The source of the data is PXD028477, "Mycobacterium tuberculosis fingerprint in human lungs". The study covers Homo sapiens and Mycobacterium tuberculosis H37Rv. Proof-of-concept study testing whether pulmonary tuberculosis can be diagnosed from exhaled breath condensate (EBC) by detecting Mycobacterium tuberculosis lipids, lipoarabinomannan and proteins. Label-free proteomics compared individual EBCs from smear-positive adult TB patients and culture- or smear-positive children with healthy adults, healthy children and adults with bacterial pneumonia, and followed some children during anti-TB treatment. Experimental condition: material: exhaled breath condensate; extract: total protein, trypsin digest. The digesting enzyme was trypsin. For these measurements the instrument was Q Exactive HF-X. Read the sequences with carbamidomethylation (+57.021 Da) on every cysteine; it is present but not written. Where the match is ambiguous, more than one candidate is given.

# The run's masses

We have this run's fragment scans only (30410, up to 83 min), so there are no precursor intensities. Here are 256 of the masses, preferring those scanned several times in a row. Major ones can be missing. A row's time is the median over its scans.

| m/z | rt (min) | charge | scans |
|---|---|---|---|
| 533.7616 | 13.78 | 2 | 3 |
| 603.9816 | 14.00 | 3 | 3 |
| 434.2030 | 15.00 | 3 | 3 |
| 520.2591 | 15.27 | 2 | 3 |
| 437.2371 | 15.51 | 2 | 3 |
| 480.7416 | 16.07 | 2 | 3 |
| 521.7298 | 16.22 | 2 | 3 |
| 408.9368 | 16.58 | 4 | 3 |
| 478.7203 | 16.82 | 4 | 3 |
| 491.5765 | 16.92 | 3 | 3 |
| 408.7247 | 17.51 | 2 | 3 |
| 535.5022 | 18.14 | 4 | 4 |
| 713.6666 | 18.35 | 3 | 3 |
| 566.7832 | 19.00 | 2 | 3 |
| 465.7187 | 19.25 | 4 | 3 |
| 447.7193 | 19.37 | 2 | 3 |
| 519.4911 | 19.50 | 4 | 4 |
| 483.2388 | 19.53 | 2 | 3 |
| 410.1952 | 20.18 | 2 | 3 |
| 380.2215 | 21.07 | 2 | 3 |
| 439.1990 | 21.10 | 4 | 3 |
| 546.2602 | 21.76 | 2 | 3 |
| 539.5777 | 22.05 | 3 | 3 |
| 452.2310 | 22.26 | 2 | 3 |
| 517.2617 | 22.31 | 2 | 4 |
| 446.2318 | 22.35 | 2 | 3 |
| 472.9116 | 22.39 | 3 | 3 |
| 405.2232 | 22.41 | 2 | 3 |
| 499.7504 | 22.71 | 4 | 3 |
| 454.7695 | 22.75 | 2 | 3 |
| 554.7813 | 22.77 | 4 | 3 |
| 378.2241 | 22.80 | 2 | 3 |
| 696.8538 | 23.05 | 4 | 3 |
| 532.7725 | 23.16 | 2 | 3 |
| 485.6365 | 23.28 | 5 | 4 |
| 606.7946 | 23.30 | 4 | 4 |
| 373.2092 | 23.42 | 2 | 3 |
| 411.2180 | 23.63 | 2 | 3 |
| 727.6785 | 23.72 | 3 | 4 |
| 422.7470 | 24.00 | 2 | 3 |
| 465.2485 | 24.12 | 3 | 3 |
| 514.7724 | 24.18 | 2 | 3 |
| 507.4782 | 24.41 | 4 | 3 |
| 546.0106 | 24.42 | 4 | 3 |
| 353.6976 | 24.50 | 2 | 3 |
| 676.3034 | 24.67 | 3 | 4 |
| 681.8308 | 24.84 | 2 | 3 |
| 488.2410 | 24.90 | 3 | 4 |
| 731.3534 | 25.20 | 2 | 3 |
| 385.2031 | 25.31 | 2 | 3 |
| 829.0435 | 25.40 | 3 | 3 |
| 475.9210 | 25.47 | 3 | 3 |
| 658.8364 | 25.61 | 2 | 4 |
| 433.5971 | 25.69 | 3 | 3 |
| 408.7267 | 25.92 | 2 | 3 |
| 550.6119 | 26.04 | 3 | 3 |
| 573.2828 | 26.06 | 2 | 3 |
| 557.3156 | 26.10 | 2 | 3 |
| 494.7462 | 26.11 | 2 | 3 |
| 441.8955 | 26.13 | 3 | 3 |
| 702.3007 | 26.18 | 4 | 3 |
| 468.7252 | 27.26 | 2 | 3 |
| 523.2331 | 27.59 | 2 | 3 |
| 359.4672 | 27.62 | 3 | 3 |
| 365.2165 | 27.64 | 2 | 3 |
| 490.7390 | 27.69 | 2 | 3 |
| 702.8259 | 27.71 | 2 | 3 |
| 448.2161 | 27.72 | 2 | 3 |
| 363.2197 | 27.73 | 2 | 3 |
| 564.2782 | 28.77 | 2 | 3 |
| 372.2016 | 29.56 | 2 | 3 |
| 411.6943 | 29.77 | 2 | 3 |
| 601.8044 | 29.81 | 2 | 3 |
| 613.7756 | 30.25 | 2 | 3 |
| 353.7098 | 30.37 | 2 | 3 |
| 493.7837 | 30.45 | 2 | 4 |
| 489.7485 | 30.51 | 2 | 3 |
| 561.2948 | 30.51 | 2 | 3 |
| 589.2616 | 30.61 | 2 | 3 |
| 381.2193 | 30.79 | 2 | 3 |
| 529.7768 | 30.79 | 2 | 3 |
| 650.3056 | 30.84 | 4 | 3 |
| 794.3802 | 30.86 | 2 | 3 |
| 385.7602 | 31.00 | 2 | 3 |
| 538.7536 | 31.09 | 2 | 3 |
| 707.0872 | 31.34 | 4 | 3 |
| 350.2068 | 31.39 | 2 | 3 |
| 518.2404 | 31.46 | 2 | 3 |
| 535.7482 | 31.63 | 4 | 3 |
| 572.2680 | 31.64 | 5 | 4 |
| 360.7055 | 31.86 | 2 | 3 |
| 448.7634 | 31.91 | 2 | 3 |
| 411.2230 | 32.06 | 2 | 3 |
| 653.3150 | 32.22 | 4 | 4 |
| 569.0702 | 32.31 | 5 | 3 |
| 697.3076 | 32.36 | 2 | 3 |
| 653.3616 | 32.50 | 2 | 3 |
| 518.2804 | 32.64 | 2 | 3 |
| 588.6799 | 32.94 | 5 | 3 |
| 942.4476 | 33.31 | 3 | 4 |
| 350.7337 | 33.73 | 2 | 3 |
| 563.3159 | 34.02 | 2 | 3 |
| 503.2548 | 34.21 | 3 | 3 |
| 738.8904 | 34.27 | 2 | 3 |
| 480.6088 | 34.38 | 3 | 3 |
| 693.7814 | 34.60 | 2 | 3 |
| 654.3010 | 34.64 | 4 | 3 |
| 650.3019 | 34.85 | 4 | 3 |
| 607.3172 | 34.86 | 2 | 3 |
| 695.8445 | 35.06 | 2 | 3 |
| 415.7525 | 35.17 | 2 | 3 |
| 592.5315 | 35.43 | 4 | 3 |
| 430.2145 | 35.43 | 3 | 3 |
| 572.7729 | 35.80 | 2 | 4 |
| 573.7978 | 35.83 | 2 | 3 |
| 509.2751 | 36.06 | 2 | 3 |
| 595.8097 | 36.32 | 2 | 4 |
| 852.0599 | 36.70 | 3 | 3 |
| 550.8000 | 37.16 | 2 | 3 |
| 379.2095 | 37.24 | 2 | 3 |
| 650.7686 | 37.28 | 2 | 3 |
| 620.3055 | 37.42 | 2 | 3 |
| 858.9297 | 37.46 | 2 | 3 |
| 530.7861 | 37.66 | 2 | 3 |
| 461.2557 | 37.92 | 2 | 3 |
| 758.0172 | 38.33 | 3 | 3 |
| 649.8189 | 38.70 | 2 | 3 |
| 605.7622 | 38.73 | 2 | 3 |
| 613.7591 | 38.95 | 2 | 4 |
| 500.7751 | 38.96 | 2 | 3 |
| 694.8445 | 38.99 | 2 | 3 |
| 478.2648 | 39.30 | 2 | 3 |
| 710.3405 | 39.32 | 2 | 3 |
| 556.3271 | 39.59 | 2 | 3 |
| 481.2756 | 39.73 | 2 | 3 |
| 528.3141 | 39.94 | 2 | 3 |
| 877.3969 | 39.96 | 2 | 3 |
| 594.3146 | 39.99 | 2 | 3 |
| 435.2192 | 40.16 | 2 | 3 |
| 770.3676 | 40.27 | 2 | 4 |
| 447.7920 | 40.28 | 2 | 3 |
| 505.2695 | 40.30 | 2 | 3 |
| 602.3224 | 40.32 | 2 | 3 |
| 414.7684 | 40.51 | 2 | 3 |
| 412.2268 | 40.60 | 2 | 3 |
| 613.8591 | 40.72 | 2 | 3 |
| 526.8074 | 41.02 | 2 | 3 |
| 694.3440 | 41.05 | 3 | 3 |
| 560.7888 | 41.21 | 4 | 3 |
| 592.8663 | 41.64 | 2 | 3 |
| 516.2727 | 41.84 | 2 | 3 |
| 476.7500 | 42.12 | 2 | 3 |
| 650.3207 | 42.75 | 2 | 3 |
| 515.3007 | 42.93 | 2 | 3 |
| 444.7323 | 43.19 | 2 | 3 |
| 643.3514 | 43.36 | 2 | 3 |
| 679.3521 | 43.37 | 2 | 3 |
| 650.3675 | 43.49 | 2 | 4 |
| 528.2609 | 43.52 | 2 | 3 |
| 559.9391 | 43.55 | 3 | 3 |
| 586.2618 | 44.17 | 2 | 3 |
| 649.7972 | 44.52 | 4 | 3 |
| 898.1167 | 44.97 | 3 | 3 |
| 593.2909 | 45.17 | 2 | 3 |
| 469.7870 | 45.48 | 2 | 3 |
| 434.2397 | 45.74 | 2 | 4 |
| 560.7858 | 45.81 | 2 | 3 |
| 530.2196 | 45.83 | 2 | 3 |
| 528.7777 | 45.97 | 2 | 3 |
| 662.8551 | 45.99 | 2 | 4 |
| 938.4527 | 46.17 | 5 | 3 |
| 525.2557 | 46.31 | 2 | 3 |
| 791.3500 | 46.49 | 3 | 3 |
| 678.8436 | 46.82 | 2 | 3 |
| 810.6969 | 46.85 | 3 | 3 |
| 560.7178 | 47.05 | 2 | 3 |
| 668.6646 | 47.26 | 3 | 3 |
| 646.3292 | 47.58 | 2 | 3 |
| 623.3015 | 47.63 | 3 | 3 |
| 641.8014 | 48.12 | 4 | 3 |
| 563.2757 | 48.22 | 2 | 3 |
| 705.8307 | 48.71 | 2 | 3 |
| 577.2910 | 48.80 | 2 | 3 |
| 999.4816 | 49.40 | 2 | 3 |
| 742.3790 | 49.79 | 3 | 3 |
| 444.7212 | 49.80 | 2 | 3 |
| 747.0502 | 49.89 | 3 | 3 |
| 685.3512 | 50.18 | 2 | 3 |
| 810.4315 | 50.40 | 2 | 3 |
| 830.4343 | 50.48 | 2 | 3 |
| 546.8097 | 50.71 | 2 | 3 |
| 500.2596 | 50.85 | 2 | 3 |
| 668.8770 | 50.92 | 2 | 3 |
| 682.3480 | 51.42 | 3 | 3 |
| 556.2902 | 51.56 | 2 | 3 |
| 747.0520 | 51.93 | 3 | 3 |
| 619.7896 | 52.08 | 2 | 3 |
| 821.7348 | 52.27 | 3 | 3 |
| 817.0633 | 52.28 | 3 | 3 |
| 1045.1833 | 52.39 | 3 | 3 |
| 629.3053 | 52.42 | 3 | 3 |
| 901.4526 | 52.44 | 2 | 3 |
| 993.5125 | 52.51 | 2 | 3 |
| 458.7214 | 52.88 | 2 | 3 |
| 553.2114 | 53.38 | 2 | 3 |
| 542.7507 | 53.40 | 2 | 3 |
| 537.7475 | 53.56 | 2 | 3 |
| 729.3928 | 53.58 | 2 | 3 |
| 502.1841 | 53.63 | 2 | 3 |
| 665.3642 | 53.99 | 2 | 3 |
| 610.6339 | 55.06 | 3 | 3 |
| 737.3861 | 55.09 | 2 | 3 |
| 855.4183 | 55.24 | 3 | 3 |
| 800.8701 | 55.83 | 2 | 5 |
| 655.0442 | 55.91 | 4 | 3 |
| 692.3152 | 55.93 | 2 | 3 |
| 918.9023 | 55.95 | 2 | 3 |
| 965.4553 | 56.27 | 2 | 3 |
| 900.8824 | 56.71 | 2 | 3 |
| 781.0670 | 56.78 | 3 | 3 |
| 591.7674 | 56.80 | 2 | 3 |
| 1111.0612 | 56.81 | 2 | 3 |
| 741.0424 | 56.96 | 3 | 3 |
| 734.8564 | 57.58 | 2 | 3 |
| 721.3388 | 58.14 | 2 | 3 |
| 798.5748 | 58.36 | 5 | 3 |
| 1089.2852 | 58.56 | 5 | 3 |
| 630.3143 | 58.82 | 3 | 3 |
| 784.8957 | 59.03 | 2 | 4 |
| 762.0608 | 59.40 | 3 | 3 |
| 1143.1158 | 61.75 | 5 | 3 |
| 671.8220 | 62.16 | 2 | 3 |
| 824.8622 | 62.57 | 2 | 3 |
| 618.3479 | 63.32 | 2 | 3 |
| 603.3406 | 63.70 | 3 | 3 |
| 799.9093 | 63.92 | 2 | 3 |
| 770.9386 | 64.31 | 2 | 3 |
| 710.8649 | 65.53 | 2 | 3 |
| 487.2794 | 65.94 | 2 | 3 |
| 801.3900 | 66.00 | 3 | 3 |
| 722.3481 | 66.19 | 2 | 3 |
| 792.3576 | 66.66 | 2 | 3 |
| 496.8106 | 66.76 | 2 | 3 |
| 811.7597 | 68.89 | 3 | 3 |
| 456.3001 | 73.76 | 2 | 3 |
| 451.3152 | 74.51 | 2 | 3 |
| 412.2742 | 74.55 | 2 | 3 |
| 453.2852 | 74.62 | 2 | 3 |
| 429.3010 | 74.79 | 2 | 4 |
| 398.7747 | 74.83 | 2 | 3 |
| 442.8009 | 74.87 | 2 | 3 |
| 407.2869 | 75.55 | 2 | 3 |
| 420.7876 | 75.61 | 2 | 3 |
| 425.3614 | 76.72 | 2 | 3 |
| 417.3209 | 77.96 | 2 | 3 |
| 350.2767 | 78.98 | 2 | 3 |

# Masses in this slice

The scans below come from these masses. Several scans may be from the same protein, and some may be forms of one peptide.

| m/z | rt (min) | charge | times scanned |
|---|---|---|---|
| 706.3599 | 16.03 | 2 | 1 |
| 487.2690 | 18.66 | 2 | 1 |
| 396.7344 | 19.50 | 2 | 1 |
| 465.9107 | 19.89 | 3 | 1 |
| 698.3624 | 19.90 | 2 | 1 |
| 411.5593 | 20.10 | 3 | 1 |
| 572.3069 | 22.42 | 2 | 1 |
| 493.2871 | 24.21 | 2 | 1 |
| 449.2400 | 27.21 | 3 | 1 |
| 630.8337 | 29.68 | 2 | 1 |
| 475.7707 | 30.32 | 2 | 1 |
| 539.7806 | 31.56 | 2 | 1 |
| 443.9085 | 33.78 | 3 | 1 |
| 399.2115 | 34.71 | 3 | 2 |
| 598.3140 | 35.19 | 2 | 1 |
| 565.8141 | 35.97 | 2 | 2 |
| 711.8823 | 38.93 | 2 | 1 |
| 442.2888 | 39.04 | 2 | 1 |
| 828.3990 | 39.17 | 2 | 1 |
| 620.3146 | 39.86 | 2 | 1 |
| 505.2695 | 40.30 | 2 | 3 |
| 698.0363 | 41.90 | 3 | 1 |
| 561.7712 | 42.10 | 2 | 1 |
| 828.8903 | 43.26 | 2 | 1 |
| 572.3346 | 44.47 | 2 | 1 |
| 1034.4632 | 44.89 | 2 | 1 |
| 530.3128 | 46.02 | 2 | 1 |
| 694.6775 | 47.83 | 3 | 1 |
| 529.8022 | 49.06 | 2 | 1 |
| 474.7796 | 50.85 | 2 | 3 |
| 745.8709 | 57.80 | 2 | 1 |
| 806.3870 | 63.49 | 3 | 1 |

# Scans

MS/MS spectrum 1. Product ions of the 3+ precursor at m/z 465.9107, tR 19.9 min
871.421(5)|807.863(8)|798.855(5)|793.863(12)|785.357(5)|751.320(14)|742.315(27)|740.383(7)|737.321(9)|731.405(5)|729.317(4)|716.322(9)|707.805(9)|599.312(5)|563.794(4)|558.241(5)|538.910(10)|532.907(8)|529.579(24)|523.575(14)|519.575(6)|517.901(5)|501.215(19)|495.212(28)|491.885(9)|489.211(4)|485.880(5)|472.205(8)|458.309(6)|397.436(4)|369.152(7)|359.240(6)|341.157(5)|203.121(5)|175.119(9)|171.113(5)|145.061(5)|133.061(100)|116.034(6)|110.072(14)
Interpretation: TPAGVVMSHQNVR
Probability: 90%
Also possible: none in contention
Source protein: Long-chain-fatty-acid--AMP ligase FadD28 (fadD28, P9WQ59)
Fragment ions: 110.072: Imm-H | 171.113: a2 | 175.119: y1 | 563.794: y10²⁺ | 599.312: y11²⁺ | 740.383: y6 | 871.421: y7

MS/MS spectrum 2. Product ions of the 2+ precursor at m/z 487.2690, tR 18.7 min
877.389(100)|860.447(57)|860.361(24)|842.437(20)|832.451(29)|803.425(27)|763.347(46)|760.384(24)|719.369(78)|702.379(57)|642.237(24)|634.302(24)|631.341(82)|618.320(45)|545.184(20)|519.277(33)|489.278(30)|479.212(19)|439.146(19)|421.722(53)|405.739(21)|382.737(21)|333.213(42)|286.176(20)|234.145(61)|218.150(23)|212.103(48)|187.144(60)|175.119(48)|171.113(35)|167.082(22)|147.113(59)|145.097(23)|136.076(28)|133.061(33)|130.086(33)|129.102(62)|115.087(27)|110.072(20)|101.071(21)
Interpretation: LGTAGDQLAK
Probability: 99%
Also possible: none in contention
Source protein: Uncharacterized protein Rv2000 (Rv2000, P9WLN7)
Fragment ions: 101.071: Imm-Q | 129.102: y1-H2O | 130.086: y1-NH3 | 147.113: y1 | 171.113: b2 | 218.150: y2 | 421.722: y9-H2O²⁺ | 631.341: y6 | 702.379: y7 | 803.425: y8 | 842.437: y9-H2O | 860.447: y9

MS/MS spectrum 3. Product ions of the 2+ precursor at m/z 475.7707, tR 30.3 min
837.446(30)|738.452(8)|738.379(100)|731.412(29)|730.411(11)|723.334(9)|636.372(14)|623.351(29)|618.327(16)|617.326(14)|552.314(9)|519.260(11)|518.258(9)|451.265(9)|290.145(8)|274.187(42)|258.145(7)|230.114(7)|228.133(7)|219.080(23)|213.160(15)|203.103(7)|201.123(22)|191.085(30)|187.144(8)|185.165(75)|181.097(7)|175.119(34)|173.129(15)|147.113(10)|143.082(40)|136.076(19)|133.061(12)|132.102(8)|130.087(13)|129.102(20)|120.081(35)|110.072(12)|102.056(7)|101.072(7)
Interpretation: IVDATYLR
Probability: 99%
Also possible: none in contention
Source protein: Uncharacterized protein Rv2000 (Rv2000, P9WLN7)
Fragment ions: 136.076: Imm-Y | 175.119: y1 | 185.165: a2 | 213.160: b2 | 451.265: y3 | 552.314: y4 | 623.351: y5 | 738.379: y6 | 837.446: y7

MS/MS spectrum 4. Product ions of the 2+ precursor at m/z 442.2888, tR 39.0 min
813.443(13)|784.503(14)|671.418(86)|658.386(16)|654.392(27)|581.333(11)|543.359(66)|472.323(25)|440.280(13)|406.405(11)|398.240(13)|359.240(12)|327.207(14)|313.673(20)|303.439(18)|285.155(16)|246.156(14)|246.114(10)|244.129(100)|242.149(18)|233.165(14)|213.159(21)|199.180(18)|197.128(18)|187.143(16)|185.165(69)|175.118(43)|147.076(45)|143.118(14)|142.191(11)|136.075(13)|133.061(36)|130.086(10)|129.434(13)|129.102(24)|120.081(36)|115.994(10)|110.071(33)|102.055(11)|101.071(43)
Interpretation: VLQALLAR
Probability: 99%
Also possible: none in contention
Source protein: Pantothenate kinase (coaA, P9WPA7)
Fragment ions: 101.071: Imm-Q | 175.118: y1 | 185.165: a2 | 213.159: b2 | 246.156: y2 | 359.240: y3 | 472.323: y4 | 543.359: y5 | 654.392: y6-NH3 | 671.418: y6 | 784.503: y7

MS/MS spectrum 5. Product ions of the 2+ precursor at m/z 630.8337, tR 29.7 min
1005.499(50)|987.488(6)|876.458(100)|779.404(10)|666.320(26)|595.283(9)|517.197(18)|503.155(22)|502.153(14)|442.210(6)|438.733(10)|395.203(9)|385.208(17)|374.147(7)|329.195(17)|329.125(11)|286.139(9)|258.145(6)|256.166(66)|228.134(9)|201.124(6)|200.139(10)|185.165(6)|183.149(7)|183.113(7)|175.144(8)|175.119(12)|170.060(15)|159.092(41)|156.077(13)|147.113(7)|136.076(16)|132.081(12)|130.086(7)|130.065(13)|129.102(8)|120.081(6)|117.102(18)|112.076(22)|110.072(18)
Interpretation: VK[+27.9949]EPIAAEYGR
Probability: 60%
Also possible: [+27.9949]-VKEPIAAEYGR - 30%
These differ only in where the modification sits.
Source protein: Alanine dehydrogenase (ald, P9WQB1)
Fragment ions (first sequence): 136.076: Imm-Y | 175.119: y1 | 256.166: b2 | 258.145: K[+27.9949]E-CO internal | 286.139: K[+27.9949]E internal | 385.208: b3 | 395.203: y3 | 438.733: y8²⁺ | 595.283: y5 | 666.320: y6 | 779.404: y7 | 876.458: y8 | 987.488: y9-H2O | 1005.499: y9

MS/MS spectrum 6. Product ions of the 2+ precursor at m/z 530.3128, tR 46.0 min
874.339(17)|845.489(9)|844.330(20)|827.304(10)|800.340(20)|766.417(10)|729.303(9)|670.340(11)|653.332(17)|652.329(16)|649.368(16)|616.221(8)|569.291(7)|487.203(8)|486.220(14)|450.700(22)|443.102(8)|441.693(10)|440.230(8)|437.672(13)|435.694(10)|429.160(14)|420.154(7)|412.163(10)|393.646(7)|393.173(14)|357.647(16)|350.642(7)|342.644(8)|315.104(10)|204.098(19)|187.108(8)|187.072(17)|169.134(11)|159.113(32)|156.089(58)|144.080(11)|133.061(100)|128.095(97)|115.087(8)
Interpretation: ITPVFVEVR
Probability: 90%
Also possible: none in contention
Source protein: Ribonuclease J (rnj, P9WGZ9)
Fragment ions: 649.368: y5 | 845.489: y7

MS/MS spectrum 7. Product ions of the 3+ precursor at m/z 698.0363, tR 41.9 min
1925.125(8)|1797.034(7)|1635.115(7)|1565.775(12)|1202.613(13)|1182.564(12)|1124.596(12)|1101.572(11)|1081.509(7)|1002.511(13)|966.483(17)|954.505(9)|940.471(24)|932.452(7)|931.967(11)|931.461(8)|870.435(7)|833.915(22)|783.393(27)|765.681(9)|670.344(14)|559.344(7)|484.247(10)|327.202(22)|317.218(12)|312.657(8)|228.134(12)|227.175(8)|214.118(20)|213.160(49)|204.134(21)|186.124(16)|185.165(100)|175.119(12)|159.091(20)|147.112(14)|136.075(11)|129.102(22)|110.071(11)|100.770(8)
Interpretation: VLNVTPEHTVAEQDELLGK
Probability: 99%
Also possible: none in contention
Source protein: Adenosine 5'-phosphosulfate reductase (cysH, P9WIK3)
Fragment ions: 110.071: Imm-H | 129.102: y1-H2O | 147.112: y1 | 185.165: a2 | 186.124: y2-H2O | 204.134: y2 | 213.160: b2 | 214.118: NV internal | 227.175: LL internal | 228.134: LN internal | 317.218: y3 | 327.202: b3 | 559.344: y5 | 670.344: y12²⁺ | 783.393: y14²⁺ | 833.915: y15²⁺ | 931.967: y17-NH3²⁺ | 940.471: y17²⁺ | 1002.511: y9 | 1101.572: y10 | 1202.613: y11 | 1565.775: y14

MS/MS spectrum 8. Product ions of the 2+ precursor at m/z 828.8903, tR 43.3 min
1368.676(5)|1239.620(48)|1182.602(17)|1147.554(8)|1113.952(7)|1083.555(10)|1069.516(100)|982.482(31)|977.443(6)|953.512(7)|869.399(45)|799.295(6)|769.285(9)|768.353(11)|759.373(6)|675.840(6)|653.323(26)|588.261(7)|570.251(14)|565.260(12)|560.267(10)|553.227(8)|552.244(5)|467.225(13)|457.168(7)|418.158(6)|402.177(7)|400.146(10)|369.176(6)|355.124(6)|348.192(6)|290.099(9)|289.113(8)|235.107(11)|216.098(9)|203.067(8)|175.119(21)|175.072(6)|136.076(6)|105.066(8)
Interpretation: SN[+0.9840]SQGLSLTDSVYER
Probability: 98%
Also possible: none in contention
Source protein: ATP-dependent Clp protease proteolytic subunit 1 (clpP1, P9WPC5)
Fragment ions: 136.076: Imm-Y | 175.072: a2 | 175.119: y1 | 203.067: b2 | 216.098: SQ internal | 290.099: b3 | 400.146: b4-H2O | 418.158: b4 | 457.168: b5-H2O | 467.225: y3 | 560.267: a6 | 570.251: b6-H2O | 588.261: b6 | 653.323: y5 | 768.353: y6 | 869.399: y7 | 982.482: y8 | 1069.516: y9 | 1182.602: y10 | 1239.620: y11

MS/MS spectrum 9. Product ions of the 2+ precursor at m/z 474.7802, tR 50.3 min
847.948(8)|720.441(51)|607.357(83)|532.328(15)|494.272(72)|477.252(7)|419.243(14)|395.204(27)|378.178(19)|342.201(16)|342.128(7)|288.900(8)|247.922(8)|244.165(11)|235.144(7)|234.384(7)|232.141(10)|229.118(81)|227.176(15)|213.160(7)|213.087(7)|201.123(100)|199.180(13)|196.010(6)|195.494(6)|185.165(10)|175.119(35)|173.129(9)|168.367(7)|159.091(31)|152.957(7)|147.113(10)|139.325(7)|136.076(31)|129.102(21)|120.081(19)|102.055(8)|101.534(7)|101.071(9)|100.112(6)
Interpretation: DLLIVYGR
Probability: 99%
Also possible: none in contention
Source protein: Long-chain-fatty-acid--AMP ligase FadD28 (fadD28, P9WQ59) (or a close relative)
Fragment ions: 136.076: Imm-Y | 175.119: y1 | 185.165: IV-CO internal | 199.180: LL-CO internal | 201.123: a2 | 213.160: IV internal | 227.176: LL internal | 229.118: b2 | 232.141: y2 | 342.201: b3 | 378.178: y3-NH3 | 395.204: y3 | 494.272: y4 | 607.357: y5 | 720.441: y6

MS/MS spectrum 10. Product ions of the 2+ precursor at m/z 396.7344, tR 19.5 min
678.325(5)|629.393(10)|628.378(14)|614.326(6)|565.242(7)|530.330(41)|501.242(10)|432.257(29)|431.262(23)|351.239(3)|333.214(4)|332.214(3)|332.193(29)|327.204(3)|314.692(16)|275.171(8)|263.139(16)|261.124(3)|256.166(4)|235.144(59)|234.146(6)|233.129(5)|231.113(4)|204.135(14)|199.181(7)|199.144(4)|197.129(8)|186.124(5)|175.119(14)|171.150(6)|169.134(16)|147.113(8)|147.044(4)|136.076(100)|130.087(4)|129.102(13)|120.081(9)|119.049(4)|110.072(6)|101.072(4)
Interpretation: YVVVGAGK
Probability: 99%
Also possible: none in contention
Source protein: Uncharacterized protein Rv2000 (Rv2000, P9WLN7)
Fragment ions: 129.102: y1-H2O | 130.087: y1-NH3 | 136.076: Imm-Y | 147.113: y1 | 171.150: VV-CO internal | 186.124: y2-H2O | 199.144: VV internal | 204.135: y2 | 235.144: a2 | 256.166: VVG internal | 263.139: b2 | 275.171: y3 | 327.204: VVGA internal | 332.193: y4 | 431.262: y5 | 530.330: y6 | 629.393: y7

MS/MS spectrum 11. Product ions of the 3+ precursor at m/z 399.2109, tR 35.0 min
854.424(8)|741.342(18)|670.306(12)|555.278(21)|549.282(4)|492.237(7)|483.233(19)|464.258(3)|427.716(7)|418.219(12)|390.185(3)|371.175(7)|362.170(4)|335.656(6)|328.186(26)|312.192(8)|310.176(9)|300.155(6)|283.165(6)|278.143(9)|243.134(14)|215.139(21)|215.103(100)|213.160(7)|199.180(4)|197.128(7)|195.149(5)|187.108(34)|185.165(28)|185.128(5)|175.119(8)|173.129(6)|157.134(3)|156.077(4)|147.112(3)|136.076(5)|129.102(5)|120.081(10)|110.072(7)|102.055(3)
Interpretation: VLELADHGWR
Probability: 99%
Also possible: none in contention
Source protein: Alanine dehydrogenase (ald, P9WQB1)
Fragment ions: 102.055: Imm-E | 110.072: Imm-H | 175.119: y1 | 185.165: a2 | 195.149: b2-H2O | 213.160: b2 | 278.143: y4²⁺ | 300.155: LAD internal | 335.656: y5²⁺ | 362.170: y6-H2O²⁺ | 371.175: y6²⁺ | 418.219: y3 | 427.716: y7²⁺ | 483.233: y8-H2O²⁺ | 492.237: y8²⁺ | 555.278: y4 | 670.306: y5 | 741.342: y6 | 854.424: y7

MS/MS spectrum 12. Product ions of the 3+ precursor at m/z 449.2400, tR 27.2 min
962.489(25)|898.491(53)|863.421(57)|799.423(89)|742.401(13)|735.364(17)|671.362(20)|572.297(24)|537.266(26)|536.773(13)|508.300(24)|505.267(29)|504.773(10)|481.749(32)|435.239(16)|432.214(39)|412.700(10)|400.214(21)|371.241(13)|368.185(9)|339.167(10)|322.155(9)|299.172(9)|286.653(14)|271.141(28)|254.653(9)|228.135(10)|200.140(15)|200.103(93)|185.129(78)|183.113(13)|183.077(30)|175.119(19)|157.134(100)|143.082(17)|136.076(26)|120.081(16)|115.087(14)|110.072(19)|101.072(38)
Interpretation: LAAQVGAYHLM[+15.9949]R
Probability: 99%
Also possible: none in contention
Source protein: Alanine dehydrogenase (ald, P9WQB1)
Fragment ions: 101.072: Imm-Q | 110.072: Imm-H | 115.087: AA-CO internal | 136.076: Imm-Y | 143.082: AA internal | 157.134: a2 | 175.119: y1 | 185.129: b2 | 200.103: AQ internal | 200.140: QV-CO internal | 228.135: QV internal | 254.653: y4-CH4SO²⁺ | 271.141: AAQ internal | 286.653: y4²⁺ | 299.172: AQV internal | 322.155: y2 | 368.185: y5²⁺ | 371.241: y3-CH4SO | 400.214: y7-CH4SO²⁺ | 432.214: y7²⁺ | 435.239: y3 | 481.749: y8²⁺ | 508.300: y4-CH4SO | 537.266: y9-NH3²⁺ | 572.297: y4 | 671.362: y5-CH4SO | 735.364: y5 | 742.401: y6-CH4SO | 799.423: y7-CH4SO | 863.421: y7 | 898.491: y8-CH4SO | 962.489: y8

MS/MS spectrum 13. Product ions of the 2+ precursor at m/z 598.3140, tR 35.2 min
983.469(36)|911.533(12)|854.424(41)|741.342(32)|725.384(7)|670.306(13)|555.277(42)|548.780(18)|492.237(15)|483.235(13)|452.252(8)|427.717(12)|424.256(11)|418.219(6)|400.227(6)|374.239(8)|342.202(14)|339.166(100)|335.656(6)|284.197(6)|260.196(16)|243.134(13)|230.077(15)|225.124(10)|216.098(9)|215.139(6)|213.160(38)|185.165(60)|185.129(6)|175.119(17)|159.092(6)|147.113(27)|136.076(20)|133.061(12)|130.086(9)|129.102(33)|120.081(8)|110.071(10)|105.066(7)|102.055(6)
Same neutral mass as scan 11, at another charge and at about the same time. Recurring here: scan 11's y3, y4, y5, y5²⁺, y6, y7, y7²⁺ and y8²⁺.
Interpretation: VLELADHGWR
Probability: 99%
Also possible: none in contention
Source protein: Alanine dehydrogenase (ald, P9WQB1)
Fragment ions: 102.055: Imm-E | 110.071: Imm-H | 159.092: Imm-W | 175.119: y1 | 185.129: LA internal | 185.165: a2 | 213.160: b2 | 215.139: LE-CO internal | 225.124: LE-H2O internal | 243.134: LE internal | 335.656: y5²⁺ | 342.202: b3 | 418.219: y3 | 427.717: y7²⁺ | 483.235: y8-H2O²⁺ | 492.237: y8²⁺ | 548.780: y9²⁺ | 555.277: y4 | 670.306: y5 | 741.342: y6 | 854.424: y7 | 983.469: y8

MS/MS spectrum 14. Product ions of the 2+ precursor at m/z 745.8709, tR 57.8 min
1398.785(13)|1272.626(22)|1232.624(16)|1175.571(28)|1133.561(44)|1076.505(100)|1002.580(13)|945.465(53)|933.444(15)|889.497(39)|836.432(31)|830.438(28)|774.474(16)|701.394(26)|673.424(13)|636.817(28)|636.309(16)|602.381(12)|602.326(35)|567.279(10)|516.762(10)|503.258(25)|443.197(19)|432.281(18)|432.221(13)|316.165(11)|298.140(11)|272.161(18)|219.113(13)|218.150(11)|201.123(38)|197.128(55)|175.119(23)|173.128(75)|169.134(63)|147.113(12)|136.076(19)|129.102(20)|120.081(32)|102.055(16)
Interpretation: FAPVMDEVVAAADR
Probability: 99%
Also possible: none in contention
Source protein: Phosphoribosylformylglycinamidine synthase subunit PurQ (purQ, P9WHL5)
Fragment ions: 102.055: Imm-E | 120.081: Imm-F | 169.134: PV-CO internal | 175.119: y1 | 197.128: PV internal | 219.113: b2 | 316.165: b3 | 432.221: y4 | 443.197: PVMD internal | 503.258: y5 | 602.326: y6 | 636.817: y12²⁺ | 701.394: y7 | 830.438: y8 | 945.465: y9 | 1076.505: y10 | 1175.571: y11 | 1272.626: y12
Looks chimeric with: SIAEQGHLPAEVLDTAAVTIAK (3+), giving 147.113: y1 | 201.123: b2 | 218.150: y2 | 272.161: b3 | 432.281: y4 | 673.424: y7 | 774.474: y8 | 836.432: b8 | 889.497: y9 | 1002.580: y10 | 1133.561: b11 | 1232.624: b12 | 1398.785: y14

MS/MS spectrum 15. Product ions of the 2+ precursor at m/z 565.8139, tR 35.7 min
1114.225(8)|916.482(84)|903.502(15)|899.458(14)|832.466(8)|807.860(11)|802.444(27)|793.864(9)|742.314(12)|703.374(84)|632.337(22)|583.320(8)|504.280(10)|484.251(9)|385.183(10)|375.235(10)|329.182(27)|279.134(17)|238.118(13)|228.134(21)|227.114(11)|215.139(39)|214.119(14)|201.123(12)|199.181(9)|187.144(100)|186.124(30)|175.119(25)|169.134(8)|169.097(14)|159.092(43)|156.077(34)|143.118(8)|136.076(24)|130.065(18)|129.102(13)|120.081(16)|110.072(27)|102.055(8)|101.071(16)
Interpretation: TLNVAQELSR
Probability: 99%
Also possible: none in contention
Source protein: Long-chain-fatty-acid--AMP ligase FadD28 (fadD28, P9WQ59)
Fragment ions: 101.071: Imm-Q | 102.055: Imm-E | 175.119: y1 | 186.124: NV-CO internal | 187.144: a2 | 201.123: LS internal | 214.119: NV internal | 215.139: b2 | 228.134: LN internal | 329.182: b3 | 375.235: y3 | 504.280: y4 | 632.337: y5 | 703.374: y6 | 802.444: y7 | 899.458: y8-NH3 | 916.482: y8

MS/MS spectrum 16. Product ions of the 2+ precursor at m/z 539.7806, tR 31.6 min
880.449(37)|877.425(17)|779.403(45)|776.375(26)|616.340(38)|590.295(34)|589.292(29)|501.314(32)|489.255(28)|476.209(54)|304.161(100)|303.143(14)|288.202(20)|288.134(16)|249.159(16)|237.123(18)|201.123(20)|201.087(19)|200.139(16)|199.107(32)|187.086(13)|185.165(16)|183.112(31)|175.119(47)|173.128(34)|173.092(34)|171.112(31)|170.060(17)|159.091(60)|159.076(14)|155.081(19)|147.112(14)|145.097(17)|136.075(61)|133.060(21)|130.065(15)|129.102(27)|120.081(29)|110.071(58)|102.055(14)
Interpretation: TPTYDGVLGR
Probability: 99%
Also possible: none in contention
Source protein: Probable peptidase (Rv0457c, O07178)
Fragment ions: 136.075: Imm-Y | 171.112: a2 | 175.119: y1 | 199.107: b2 | 489.255: y9²⁺ | 501.314: y5 | 616.340: y6 | 779.403: y7 | 880.449: y8

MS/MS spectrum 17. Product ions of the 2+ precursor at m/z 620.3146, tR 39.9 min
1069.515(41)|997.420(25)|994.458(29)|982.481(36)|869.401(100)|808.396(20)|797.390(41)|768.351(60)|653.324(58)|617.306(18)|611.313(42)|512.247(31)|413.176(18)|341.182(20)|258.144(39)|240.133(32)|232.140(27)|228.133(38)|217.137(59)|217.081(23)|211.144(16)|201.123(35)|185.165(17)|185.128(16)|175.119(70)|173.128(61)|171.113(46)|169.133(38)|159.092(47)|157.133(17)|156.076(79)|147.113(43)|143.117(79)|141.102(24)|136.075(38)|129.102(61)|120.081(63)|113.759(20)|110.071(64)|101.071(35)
Against scan 8, this peptide measures about 417.15 Da lighter. The peaks in common include scan 8's y1, y5, y6, y7, y8 and y9. Moved by the same mass: that scan's b6 to 171.113 (b2 here).
Interpretation: GLSLTDSVYER
Probability: 99%
Also possible: none in contention
Source protein: ATP-dependent Clp protease proteolytic subunit 1 (clpP1, P9WPC5)
Fragment ions: 136.075: Imm-Y | 143.117: a2 | 171.113: b2 | 175.119: y1 | 240.133: b3-H2O | 258.144: b3 | 611.313: precursor-H2O²⁺ | 653.324: y5 | 768.351: y6 | 869.401: y7 | 982.481: y8 | 1069.515: y9

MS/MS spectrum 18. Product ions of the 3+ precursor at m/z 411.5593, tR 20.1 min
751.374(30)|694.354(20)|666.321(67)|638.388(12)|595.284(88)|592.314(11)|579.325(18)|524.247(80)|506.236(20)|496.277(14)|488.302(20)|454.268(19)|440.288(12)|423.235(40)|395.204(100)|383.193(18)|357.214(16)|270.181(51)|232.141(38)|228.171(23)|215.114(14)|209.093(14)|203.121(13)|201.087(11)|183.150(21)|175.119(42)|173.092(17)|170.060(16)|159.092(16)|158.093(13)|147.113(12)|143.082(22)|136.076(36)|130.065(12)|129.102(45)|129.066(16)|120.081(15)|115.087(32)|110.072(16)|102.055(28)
Interpretation: VKEPIAAEYGR
Probability: 98%
Also possible: none in contention
Source protein: Alanine dehydrogenase (ald, P9WQB1)
Fragment ions: 102.055: Imm-E | 115.087: AA-CO internal | 136.076: Imm-Y | 143.082: AA internal | 158.093: y1-NH3 | 173.092: AE-CO internal | 175.119: y1 | 201.087: AE internal | 215.114: y2-NH3 | 228.171: b2 | 232.141: y2 | 357.214: b3 | 395.204: y3 | 454.268: b4 | 506.236: y4-H2O | 524.247: y4 | 595.284: y5 | 638.388: b6 | 666.321: y6

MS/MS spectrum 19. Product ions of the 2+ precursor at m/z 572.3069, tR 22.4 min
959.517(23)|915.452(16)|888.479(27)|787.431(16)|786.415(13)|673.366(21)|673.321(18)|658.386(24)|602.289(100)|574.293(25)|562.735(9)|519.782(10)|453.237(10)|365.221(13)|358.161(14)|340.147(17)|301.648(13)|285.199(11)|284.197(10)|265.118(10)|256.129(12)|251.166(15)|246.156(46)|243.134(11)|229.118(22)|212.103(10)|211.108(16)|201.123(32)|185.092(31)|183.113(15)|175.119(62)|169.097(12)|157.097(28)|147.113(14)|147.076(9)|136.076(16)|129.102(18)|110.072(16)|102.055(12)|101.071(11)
Interpretation: SPATEGNLNLK
Probability: 99%
Also possible: none in contention
Source protein: dTDP-4-amino-4,6-dideoxyglucose formyltransferase (Rv3404c, P9WKZ3)
Fragment ions: 102.055: Imm-E | 129.102: y1-H2O | 147.113: y1 | 157.097: a2 | 185.092: b2 | 256.129: b3 | 519.782: y10-H2O²⁺ | 658.386: y6 | 787.431: y7 | 888.479: y8 | 959.517: y9

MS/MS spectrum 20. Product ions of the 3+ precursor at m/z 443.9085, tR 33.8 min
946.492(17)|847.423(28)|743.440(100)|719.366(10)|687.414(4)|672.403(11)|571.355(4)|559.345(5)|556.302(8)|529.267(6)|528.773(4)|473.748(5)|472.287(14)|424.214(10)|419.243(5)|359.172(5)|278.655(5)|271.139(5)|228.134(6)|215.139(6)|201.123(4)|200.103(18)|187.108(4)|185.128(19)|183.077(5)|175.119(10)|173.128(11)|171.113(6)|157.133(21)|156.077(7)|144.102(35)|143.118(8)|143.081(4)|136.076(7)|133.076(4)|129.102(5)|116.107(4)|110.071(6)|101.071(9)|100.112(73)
Relative to scan 12, the neutral mass is about 15.99 Da lighter. Shared peaks include that scan's b2 and y1. Moved by the same mass, divided by the ion's charge: scan 12's y3 to 419.243, y4 to 556.302, y4²⁺ to 278.655, y5 to 719.366, y7 to 847.423.
Interpretation: LAAQVGAYHLMR
Probability: 99%
Also possible: none in contention
Source protein: Alanine dehydrogenase (ald, P9WQB1)
Fragment ions: 101.071: Imm-Q | 110.071: Imm-H | 136.076: Imm-Y | 157.133: a2 | 175.119: y1 | 185.128: b2 | 228.134: VGA internal | 271.139: AAQ internal | 278.655: y4²⁺ | 419.243: y3 | 424.214: y7²⁺ | 473.748: y8²⁺ | 529.267: y9-NH3²⁺ | 556.302: y4 | 719.366: y5 | 847.423: y7 | 946.492: y8

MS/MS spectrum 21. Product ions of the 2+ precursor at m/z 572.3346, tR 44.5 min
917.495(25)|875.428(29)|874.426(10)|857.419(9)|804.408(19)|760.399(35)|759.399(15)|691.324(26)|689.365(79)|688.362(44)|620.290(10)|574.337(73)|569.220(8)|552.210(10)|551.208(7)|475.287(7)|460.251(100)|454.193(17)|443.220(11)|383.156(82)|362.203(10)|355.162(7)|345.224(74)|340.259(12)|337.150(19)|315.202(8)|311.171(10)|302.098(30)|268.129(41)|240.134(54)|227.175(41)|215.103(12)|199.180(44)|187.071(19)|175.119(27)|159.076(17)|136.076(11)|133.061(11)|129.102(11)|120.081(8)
Interpretation: ILLLAAEDASK
Probability: 85%
Also possible: none in contention
Source protein: ATP-dependent Clp protease proteolytic subunit 1 (clpP1, P9WPC5)
Fragment ions: 129.102: y1-H2O | 199.180: a2 | 227.175: b2 | 340.259: b3 | 620.290: y6 | 691.324: y7 | 804.408: y8 | 917.495: y9

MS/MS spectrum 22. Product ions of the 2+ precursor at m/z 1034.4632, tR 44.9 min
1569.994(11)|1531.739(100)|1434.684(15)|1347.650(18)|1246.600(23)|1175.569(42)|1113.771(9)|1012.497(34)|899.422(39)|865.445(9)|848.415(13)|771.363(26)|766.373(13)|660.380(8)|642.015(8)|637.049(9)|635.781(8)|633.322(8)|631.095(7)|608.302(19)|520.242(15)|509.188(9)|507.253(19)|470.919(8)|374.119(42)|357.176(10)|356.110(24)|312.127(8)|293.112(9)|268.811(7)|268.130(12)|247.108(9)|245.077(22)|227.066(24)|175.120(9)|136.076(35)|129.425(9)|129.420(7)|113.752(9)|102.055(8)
Interpretation: EDEYPSTAYLQYTSGSTR
Probability: 99%
Also possible: none in contention
Source protein: Long-chain-fatty-acid--AMP ligase FadD28 (fadD28, P9WQ59)
Fragment ions: 102.055: a1 | 136.076: Imm-Y | 175.120: y1 | 227.066: b2-H2O | 245.077: b2 | 293.112: EY internal | 356.110: b3-H2O | 357.176: PSTA internal | 374.119: b3 | 507.253: y5 | 520.242: PSTAY internal | 608.302: y6 | 633.322: PSTAYL internal | 766.373: y14²⁺ | 771.363: y7 | 899.422: y8 | 1012.497: y9 | 1175.569: y10 | 1246.600: y11 | 1347.650: y12 | 1434.684: y13 | 1531.739: y14

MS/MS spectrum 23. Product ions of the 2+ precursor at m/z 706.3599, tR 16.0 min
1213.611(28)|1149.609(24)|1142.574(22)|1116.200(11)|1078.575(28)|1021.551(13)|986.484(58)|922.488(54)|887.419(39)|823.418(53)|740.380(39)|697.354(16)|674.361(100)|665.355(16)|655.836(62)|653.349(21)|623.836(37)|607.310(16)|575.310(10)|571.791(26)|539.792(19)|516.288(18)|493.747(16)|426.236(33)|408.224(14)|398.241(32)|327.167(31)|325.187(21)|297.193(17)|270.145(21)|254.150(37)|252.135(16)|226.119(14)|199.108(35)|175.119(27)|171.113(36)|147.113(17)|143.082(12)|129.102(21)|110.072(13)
Against scan 1, this peptide measures about 15.99 Da heavier. The peaks in common include that scan's y1 and y6. Shifted by that mass, divided by the ion's charge: that scan's y7 to 887.419, y10²⁺ to 571.791, y11²⁺ to 607.310.
Interpretation: TPAGVVM[+15.9949]SHQNVR
Probability: 99%
Also possible: none in contention
Source protein: Long-chain-fatty-acid--AMP ligase FadD28 (fadD28, P9WQ59)
Fragment ions: 110.072: Imm-H | 171.113: a2 | 175.119: y1 | 199.108: b2 | 226.119: PAG internal | 252.135: b3-H2O | 270.145: b3 | 325.187: PAGV internal | 327.167: b4 | 398.241: a5 | 408.224: b5-H2O | 426.236: b5 | 493.747: y8²⁺ | 516.288: y4 | 539.792: y10-CH4SO²⁺ | 571.791: y10²⁺ | 575.310: y11-CH4SO²⁺ | 607.310: y11²⁺ | 623.836: y12-CH4SO²⁺ | 653.349: y5 | 655.836: y12²⁺ | 674.361: precursor-CH4SO²⁺ | 697.354: precursor-H2O²⁺ | 740.380: y6 | 823.418: y7-CH4SO | 887.419: y7 | 922.488: y8-CH4SO | 986.484: y8 | 1021.551: y9-CH4SO | 1078.575: y10-CH4SO | 1142.574: y10 | 1149.609: y11-CH4SO | 1213.611: y11

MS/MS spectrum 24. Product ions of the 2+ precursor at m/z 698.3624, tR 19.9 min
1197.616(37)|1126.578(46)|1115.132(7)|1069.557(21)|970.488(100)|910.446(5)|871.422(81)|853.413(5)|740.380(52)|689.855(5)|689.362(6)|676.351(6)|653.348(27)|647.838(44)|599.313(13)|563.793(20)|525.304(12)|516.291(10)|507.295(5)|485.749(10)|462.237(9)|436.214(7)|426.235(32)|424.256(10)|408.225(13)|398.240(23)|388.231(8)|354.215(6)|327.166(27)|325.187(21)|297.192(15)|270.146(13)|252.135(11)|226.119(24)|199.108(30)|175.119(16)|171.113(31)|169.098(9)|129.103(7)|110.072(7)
Same neutral mass as scan 1, in a different charge state and at about the same time. Recurring here: that scan's y1, y6, y7, y10²⁺ and y11²⁺.
Interpretation: TPAGVVMSHQNVR
Probability: 99%
Also possible: none in contention
Source protein: Long-chain-fatty-acid--AMP ligase FadD28 (fadD28, P9WQ59)
Fragment ions: 110.072: Imm-H | 169.098: PA internal | 171.113: a2 | 175.119: y1 | 199.108: b2 | 226.119: PAG internal | 252.135: b3-H2O | 270.146: b3 | 325.187: PAGV internal | 327.166: b4 | 388.231: y3 | 398.240: a5 | 408.225: b5-H2O | 424.256: PAGVV internal | 426.235: b5 | 436.214: y7²⁺ | 485.749: y8²⁺ | 507.295: b6-H2O | 516.291: y4 | 525.304: b6 | 563.793: y10²⁺ | 599.313: y11²⁺ | 647.838: y12²⁺ | 653.348: y5 | 689.362: precursor-H2O²⁺ | 689.855: precursor-NH3²⁺ | 740.380: y6 | 853.413: y7-H2O | 871.422: y7 | 970.488: y8 | 1069.557: y9 | 1126.578: y10 | 1197.616: y11

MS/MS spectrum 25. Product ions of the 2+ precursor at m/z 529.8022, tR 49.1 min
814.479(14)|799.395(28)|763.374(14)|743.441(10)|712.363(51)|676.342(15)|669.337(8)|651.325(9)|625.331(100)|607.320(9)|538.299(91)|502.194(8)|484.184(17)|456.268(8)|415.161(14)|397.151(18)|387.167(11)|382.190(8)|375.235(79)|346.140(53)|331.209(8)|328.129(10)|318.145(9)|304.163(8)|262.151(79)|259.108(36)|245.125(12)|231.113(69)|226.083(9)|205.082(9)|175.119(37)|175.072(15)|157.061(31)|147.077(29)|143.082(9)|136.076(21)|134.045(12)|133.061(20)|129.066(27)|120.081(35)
Interpretation: FPAALIDGVR
Probability: 90%
Also possible: none in contention
Source protein: dTDP-4-amino-4,6-dideoxyglucose formyltransferase (Rv3404c, P9WKZ3)
Fragment ions: 120.081: Imm-F | 175.119: y1 | 331.209: y3 | 456.268: y9²⁺ | 743.441: y7 | 814.479: y8

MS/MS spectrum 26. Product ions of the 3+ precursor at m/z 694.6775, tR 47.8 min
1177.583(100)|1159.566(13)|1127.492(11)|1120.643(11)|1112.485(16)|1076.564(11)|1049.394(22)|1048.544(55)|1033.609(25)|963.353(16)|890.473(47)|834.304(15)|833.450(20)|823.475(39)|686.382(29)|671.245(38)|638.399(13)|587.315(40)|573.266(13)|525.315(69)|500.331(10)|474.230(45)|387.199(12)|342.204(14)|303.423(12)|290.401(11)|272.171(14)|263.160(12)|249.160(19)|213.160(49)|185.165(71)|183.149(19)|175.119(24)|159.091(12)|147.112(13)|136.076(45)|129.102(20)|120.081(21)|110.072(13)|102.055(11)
Interpretation: HGDM[+15.9949]DVYQSPIGQLPGVPR
Probability: 99%
Also possible: none in contention
Source protein: dTDP-4-amino-4,6-dideoxyglucose formyltransferase (Rv3404c, P9WKZ3)
Fragment ions: 110.072: Imm-H | 136.076: Imm-Y | 175.119: y1 | 263.160: y5²⁺ | 272.171: y2 | 525.315: y5 | 638.399: y6 | 671.245: b6 | 823.475: y8 | 834.304: b7 | 1033.609: y10 | 1049.394: b9 | 1120.643: y11

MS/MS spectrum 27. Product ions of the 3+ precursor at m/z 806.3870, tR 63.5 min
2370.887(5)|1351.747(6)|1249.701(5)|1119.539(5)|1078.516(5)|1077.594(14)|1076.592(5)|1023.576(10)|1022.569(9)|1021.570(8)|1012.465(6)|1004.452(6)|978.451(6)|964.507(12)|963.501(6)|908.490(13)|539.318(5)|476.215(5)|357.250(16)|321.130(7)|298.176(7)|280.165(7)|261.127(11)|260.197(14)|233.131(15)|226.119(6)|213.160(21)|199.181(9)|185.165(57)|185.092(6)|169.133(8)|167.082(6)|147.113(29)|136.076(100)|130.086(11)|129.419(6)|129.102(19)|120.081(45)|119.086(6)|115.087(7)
Interpretation: not identified

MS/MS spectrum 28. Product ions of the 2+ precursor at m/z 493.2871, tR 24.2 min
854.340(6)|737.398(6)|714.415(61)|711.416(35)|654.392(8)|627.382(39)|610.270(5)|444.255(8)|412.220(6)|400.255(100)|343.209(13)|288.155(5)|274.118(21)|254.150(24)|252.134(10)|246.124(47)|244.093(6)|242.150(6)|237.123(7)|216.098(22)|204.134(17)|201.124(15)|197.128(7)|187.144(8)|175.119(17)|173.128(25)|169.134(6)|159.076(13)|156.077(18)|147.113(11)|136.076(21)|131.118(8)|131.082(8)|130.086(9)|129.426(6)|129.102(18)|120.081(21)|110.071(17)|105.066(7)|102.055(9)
Interpretation: ASISGAVPVGK
Probability: 99%
Also possible: none in contention
Source protein: Ribonuclease J (rnj, P9WGZ9)
Fragment ions: 129.102: y1-H2O | 130.086: y1-NH3 | 131.082: a2 | 147.113: y1 | 159.076: b2 | 169.134: VP-CO internal | 173.128: SI-CO internal | 197.128: VP internal | 201.124: SI internal | 204.134: y2 | 216.098: SGA internal | 254.150: b3-H2O | 288.155: SIS internal | 400.255: y4 | 627.382: y7 | 714.415: y8

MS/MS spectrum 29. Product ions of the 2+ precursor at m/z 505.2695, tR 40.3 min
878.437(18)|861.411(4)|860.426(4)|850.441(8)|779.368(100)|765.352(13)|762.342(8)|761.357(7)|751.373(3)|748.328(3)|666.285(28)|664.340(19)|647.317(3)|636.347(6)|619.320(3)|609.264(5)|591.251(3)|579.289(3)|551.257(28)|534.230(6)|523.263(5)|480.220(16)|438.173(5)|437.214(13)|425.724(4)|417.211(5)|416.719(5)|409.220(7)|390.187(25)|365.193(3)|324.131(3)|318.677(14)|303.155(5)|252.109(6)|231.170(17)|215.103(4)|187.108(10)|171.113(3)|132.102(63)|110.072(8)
Interpretation: unknown

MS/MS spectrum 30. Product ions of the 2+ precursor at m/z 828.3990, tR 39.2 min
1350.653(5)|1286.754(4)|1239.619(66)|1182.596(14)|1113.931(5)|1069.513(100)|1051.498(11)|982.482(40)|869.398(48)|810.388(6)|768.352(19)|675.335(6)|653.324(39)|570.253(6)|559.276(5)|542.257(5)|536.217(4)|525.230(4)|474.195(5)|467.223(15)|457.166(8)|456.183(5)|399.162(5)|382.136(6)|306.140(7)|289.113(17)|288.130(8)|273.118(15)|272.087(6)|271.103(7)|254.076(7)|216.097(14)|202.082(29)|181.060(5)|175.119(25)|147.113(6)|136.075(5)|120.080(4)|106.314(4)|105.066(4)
Compared with scan 8, this peptide measures about 0.98 Da lighter. The peaks in common include that scan's y3, y5, y6, y7, y8, y9, y10 and y11. Shifted by that mass: scan 8's b2 to 202.082, b3 to 289.113.
Interpretation: SNSQGLSLTDSVYER
Probability: 99%
Also possible: none in contention
Source protein: ATP-dependent Clp protease proteolytic subunit 1 (clpP1, P9WPC5)
Fragment ions: 136.075: Imm-Y | 175.119: y1 | 202.082: b2 | 216.097: SQ internal | 271.103: b3-H2O | 272.087: b3-NH3 | 273.118: SQG internal | 289.113: b3 | 399.162: b4-H2O | 456.183: b5-H2O | 457.166: b5-NH3 | 467.223: y3 | 474.195: b5 | 570.253: b6-NH3 | 653.324: y5 | 675.335: y12-H2O²⁺ | 768.352: y6 | 869.398: y7 | 982.482: y8 | 1051.498: y9-H2O | 1069.513: y9 | 1182.596: y10 | 1239.619: y11 | 1350.653: y12-NH3

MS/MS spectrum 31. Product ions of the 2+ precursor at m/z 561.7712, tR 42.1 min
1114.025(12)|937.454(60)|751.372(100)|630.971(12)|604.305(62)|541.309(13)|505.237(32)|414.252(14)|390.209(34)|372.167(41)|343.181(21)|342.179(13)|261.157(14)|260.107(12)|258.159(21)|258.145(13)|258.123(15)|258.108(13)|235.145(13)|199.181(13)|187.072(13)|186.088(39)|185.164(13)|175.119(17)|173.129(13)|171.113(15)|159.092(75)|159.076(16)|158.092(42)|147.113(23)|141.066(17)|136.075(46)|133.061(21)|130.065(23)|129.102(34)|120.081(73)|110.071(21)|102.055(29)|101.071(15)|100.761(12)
Interpretation: NAWFVDASGR
Probability: 99%
Also possible: none in contention
Source protein: dTDP-4-amino-4,6-dideoxyglucose formyltransferase (Rv3404c, P9WKZ3)
Fragment ions: 120.081: Imm-F | 141.066: AS-H2O internal | 158.092: a2 | 159.076: AS internal | 159.092: Imm-W | 175.119: y1 | 186.088: b2 | 187.072: DA internal | 258.123: AW internal | 372.167: b3 | 390.209: y4 | 505.237: y5 | 604.305: y6 | 751.372: y7 | 937.454: y8

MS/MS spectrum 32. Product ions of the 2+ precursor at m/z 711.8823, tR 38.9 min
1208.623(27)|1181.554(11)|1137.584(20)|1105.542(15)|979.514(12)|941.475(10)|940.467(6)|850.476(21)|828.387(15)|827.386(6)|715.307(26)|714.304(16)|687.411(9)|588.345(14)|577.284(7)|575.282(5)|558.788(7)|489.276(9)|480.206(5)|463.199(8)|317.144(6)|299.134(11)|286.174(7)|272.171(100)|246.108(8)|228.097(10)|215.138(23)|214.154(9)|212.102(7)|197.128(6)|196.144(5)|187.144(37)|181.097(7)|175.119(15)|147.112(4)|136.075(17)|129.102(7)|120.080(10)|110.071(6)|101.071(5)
Interpretation: TLAGTEYVVTVNR
Probability: 99%
Also possible: none in contention
Source protein: Uncharacterized protein Rv2000 (Rv2000, P9WLN7)
Fragment ions: 136.075: Imm-Y | 175.119: y1 | 187.144: a2 | 197.128: b2-H2O | 215.138: b2 | 286.174: b3 | 489.276: y4 | 588.345: y5 | 687.411: y6 | 850.476: y7 | 979.514: y8 | 1137.584: y10 | 1208.623: y11
Looks chimeric with: SGTAYLLPDDDPR (2+), giving 246.108: b3 | 272.171: y2 | 317.144: b4 | 480.206: b5 | 714.304: y6 | 827.386: y7 | 940.467: y8

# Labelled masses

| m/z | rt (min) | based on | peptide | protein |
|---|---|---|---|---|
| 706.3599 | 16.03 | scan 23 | TPAGVVM[+15.9949]SHQNVR | fadD28 |
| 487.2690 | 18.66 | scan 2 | LGTAGDQLAK | Rv2000 |
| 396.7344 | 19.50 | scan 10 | YVVVGAGK | Rv2000 |
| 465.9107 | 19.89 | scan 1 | TPAGVVMSHQNVR | fadD28 |
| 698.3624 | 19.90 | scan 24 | TPAGVVMSHQNVR | fadD28 |
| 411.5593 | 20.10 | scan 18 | VKEPIAAEYGR | ald |
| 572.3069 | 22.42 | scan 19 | SPATEGNLNLK | Rv3404c |
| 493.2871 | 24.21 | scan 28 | ASISGAVPVGK | rnj |
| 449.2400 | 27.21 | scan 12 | LAAQVGAYHLM[+15.9949]R | ald |
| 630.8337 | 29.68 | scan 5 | VK[+27.9949]EPIAAEYGR (site uncertain) | ald |
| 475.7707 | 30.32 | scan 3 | IVDATYLR | Rv2000 |
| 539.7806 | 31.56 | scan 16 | TPTYDGVLGR | Probable peptidase (O07178) |
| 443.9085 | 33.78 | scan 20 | LAAQVGAYHLMR | ald |
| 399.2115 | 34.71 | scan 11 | VLELADHGWR | ald |
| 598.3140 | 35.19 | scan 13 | VLELADHGWR | ald |
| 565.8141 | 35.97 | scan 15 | TLNVAQELSR | fadD28 |
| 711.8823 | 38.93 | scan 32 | TLAGTEYVVTVNR | Rv2000 |
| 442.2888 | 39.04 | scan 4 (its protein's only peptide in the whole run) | VLQALLAR | coaA (rests on one peptide) |
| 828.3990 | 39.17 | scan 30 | SNSQGLSLTDSVYER | clpP1 |
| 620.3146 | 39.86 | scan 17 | GLSLTDSVYER | clpP1 |
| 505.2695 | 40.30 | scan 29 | unlabelled | - |
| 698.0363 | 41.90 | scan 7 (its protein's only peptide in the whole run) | VLNVTPEHTVAEQDELLGK | cysH (rests on one peptide) |
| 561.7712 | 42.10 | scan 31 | NAWFVDASGR | Rv3404c |
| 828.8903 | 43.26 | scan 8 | SN[+0.9840]SQGLSLTDSVYER | clpP1 |
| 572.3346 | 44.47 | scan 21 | ILLLAAEDASK | clpP1 |
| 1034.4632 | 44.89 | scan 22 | EDEYPSTAYLQYTSGSTR | fadD28 |
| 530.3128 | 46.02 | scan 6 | ITPVFVEVR | rnj |
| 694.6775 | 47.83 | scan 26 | HGDM[+15.9949]DVYQSPIGQLPGVPR | Rv3404c |
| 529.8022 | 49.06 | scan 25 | FPAALIDGVR | Rv3404c |
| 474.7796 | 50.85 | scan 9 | DLLIVYGR | fadD28 (or a close relative) |
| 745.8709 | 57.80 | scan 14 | FAPVMDEVVAAADR | purQ |
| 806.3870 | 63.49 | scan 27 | unlabelled | - |

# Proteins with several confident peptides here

- Scans 1, 9, 15, 22, 23 and 24: 4 peptides of Long-chain-fatty-acid--AMP ligase FadD28 (fadD28, P9WQ59). These scans cover residues 48-57, 159-189 and 463-470 of its 580 residues. 1 of the peptides could also come from a close relative.
- Scans 2, 3, 10 and 32: 4 peptides of Uncharacterized protein Rv2000 (Rv2000, P9WLN7). These scans cover residues 194-206, 208-215, 249-256 and 516-525 of its 537 residues.
- Scans 5, 11, 12, 13, 18 and 20: 3 peptides of Alanine dehydrogenase (ald, P9WQB1). These scans cover residues 74-84, 140-151 and 321-330 of its 371 residues.
- Scans 6 and 28: 2 peptides of Ribonuclease J (rnj, P9WGZ9). These scans cover residues 121-129 and 436-446 of its 558 residues.
- Scans 8, 17, 21 and 30: 3 peptides of ATP-dependent Clp protease proteolytic subunit 1 (clpP1, P9WPC5). These scans cover residues 9-23 and 48-58 of its 200 residues.
- Scans 19, 25, 26 and 31: 4 peptides of dTDP-4-amino-4,6-dideoxyglucose formyltransferase (Rv3404c, P9WKZ3). These scans cover residues 23-41, 67-76, 165-175 and 209-218 of its 234 residues.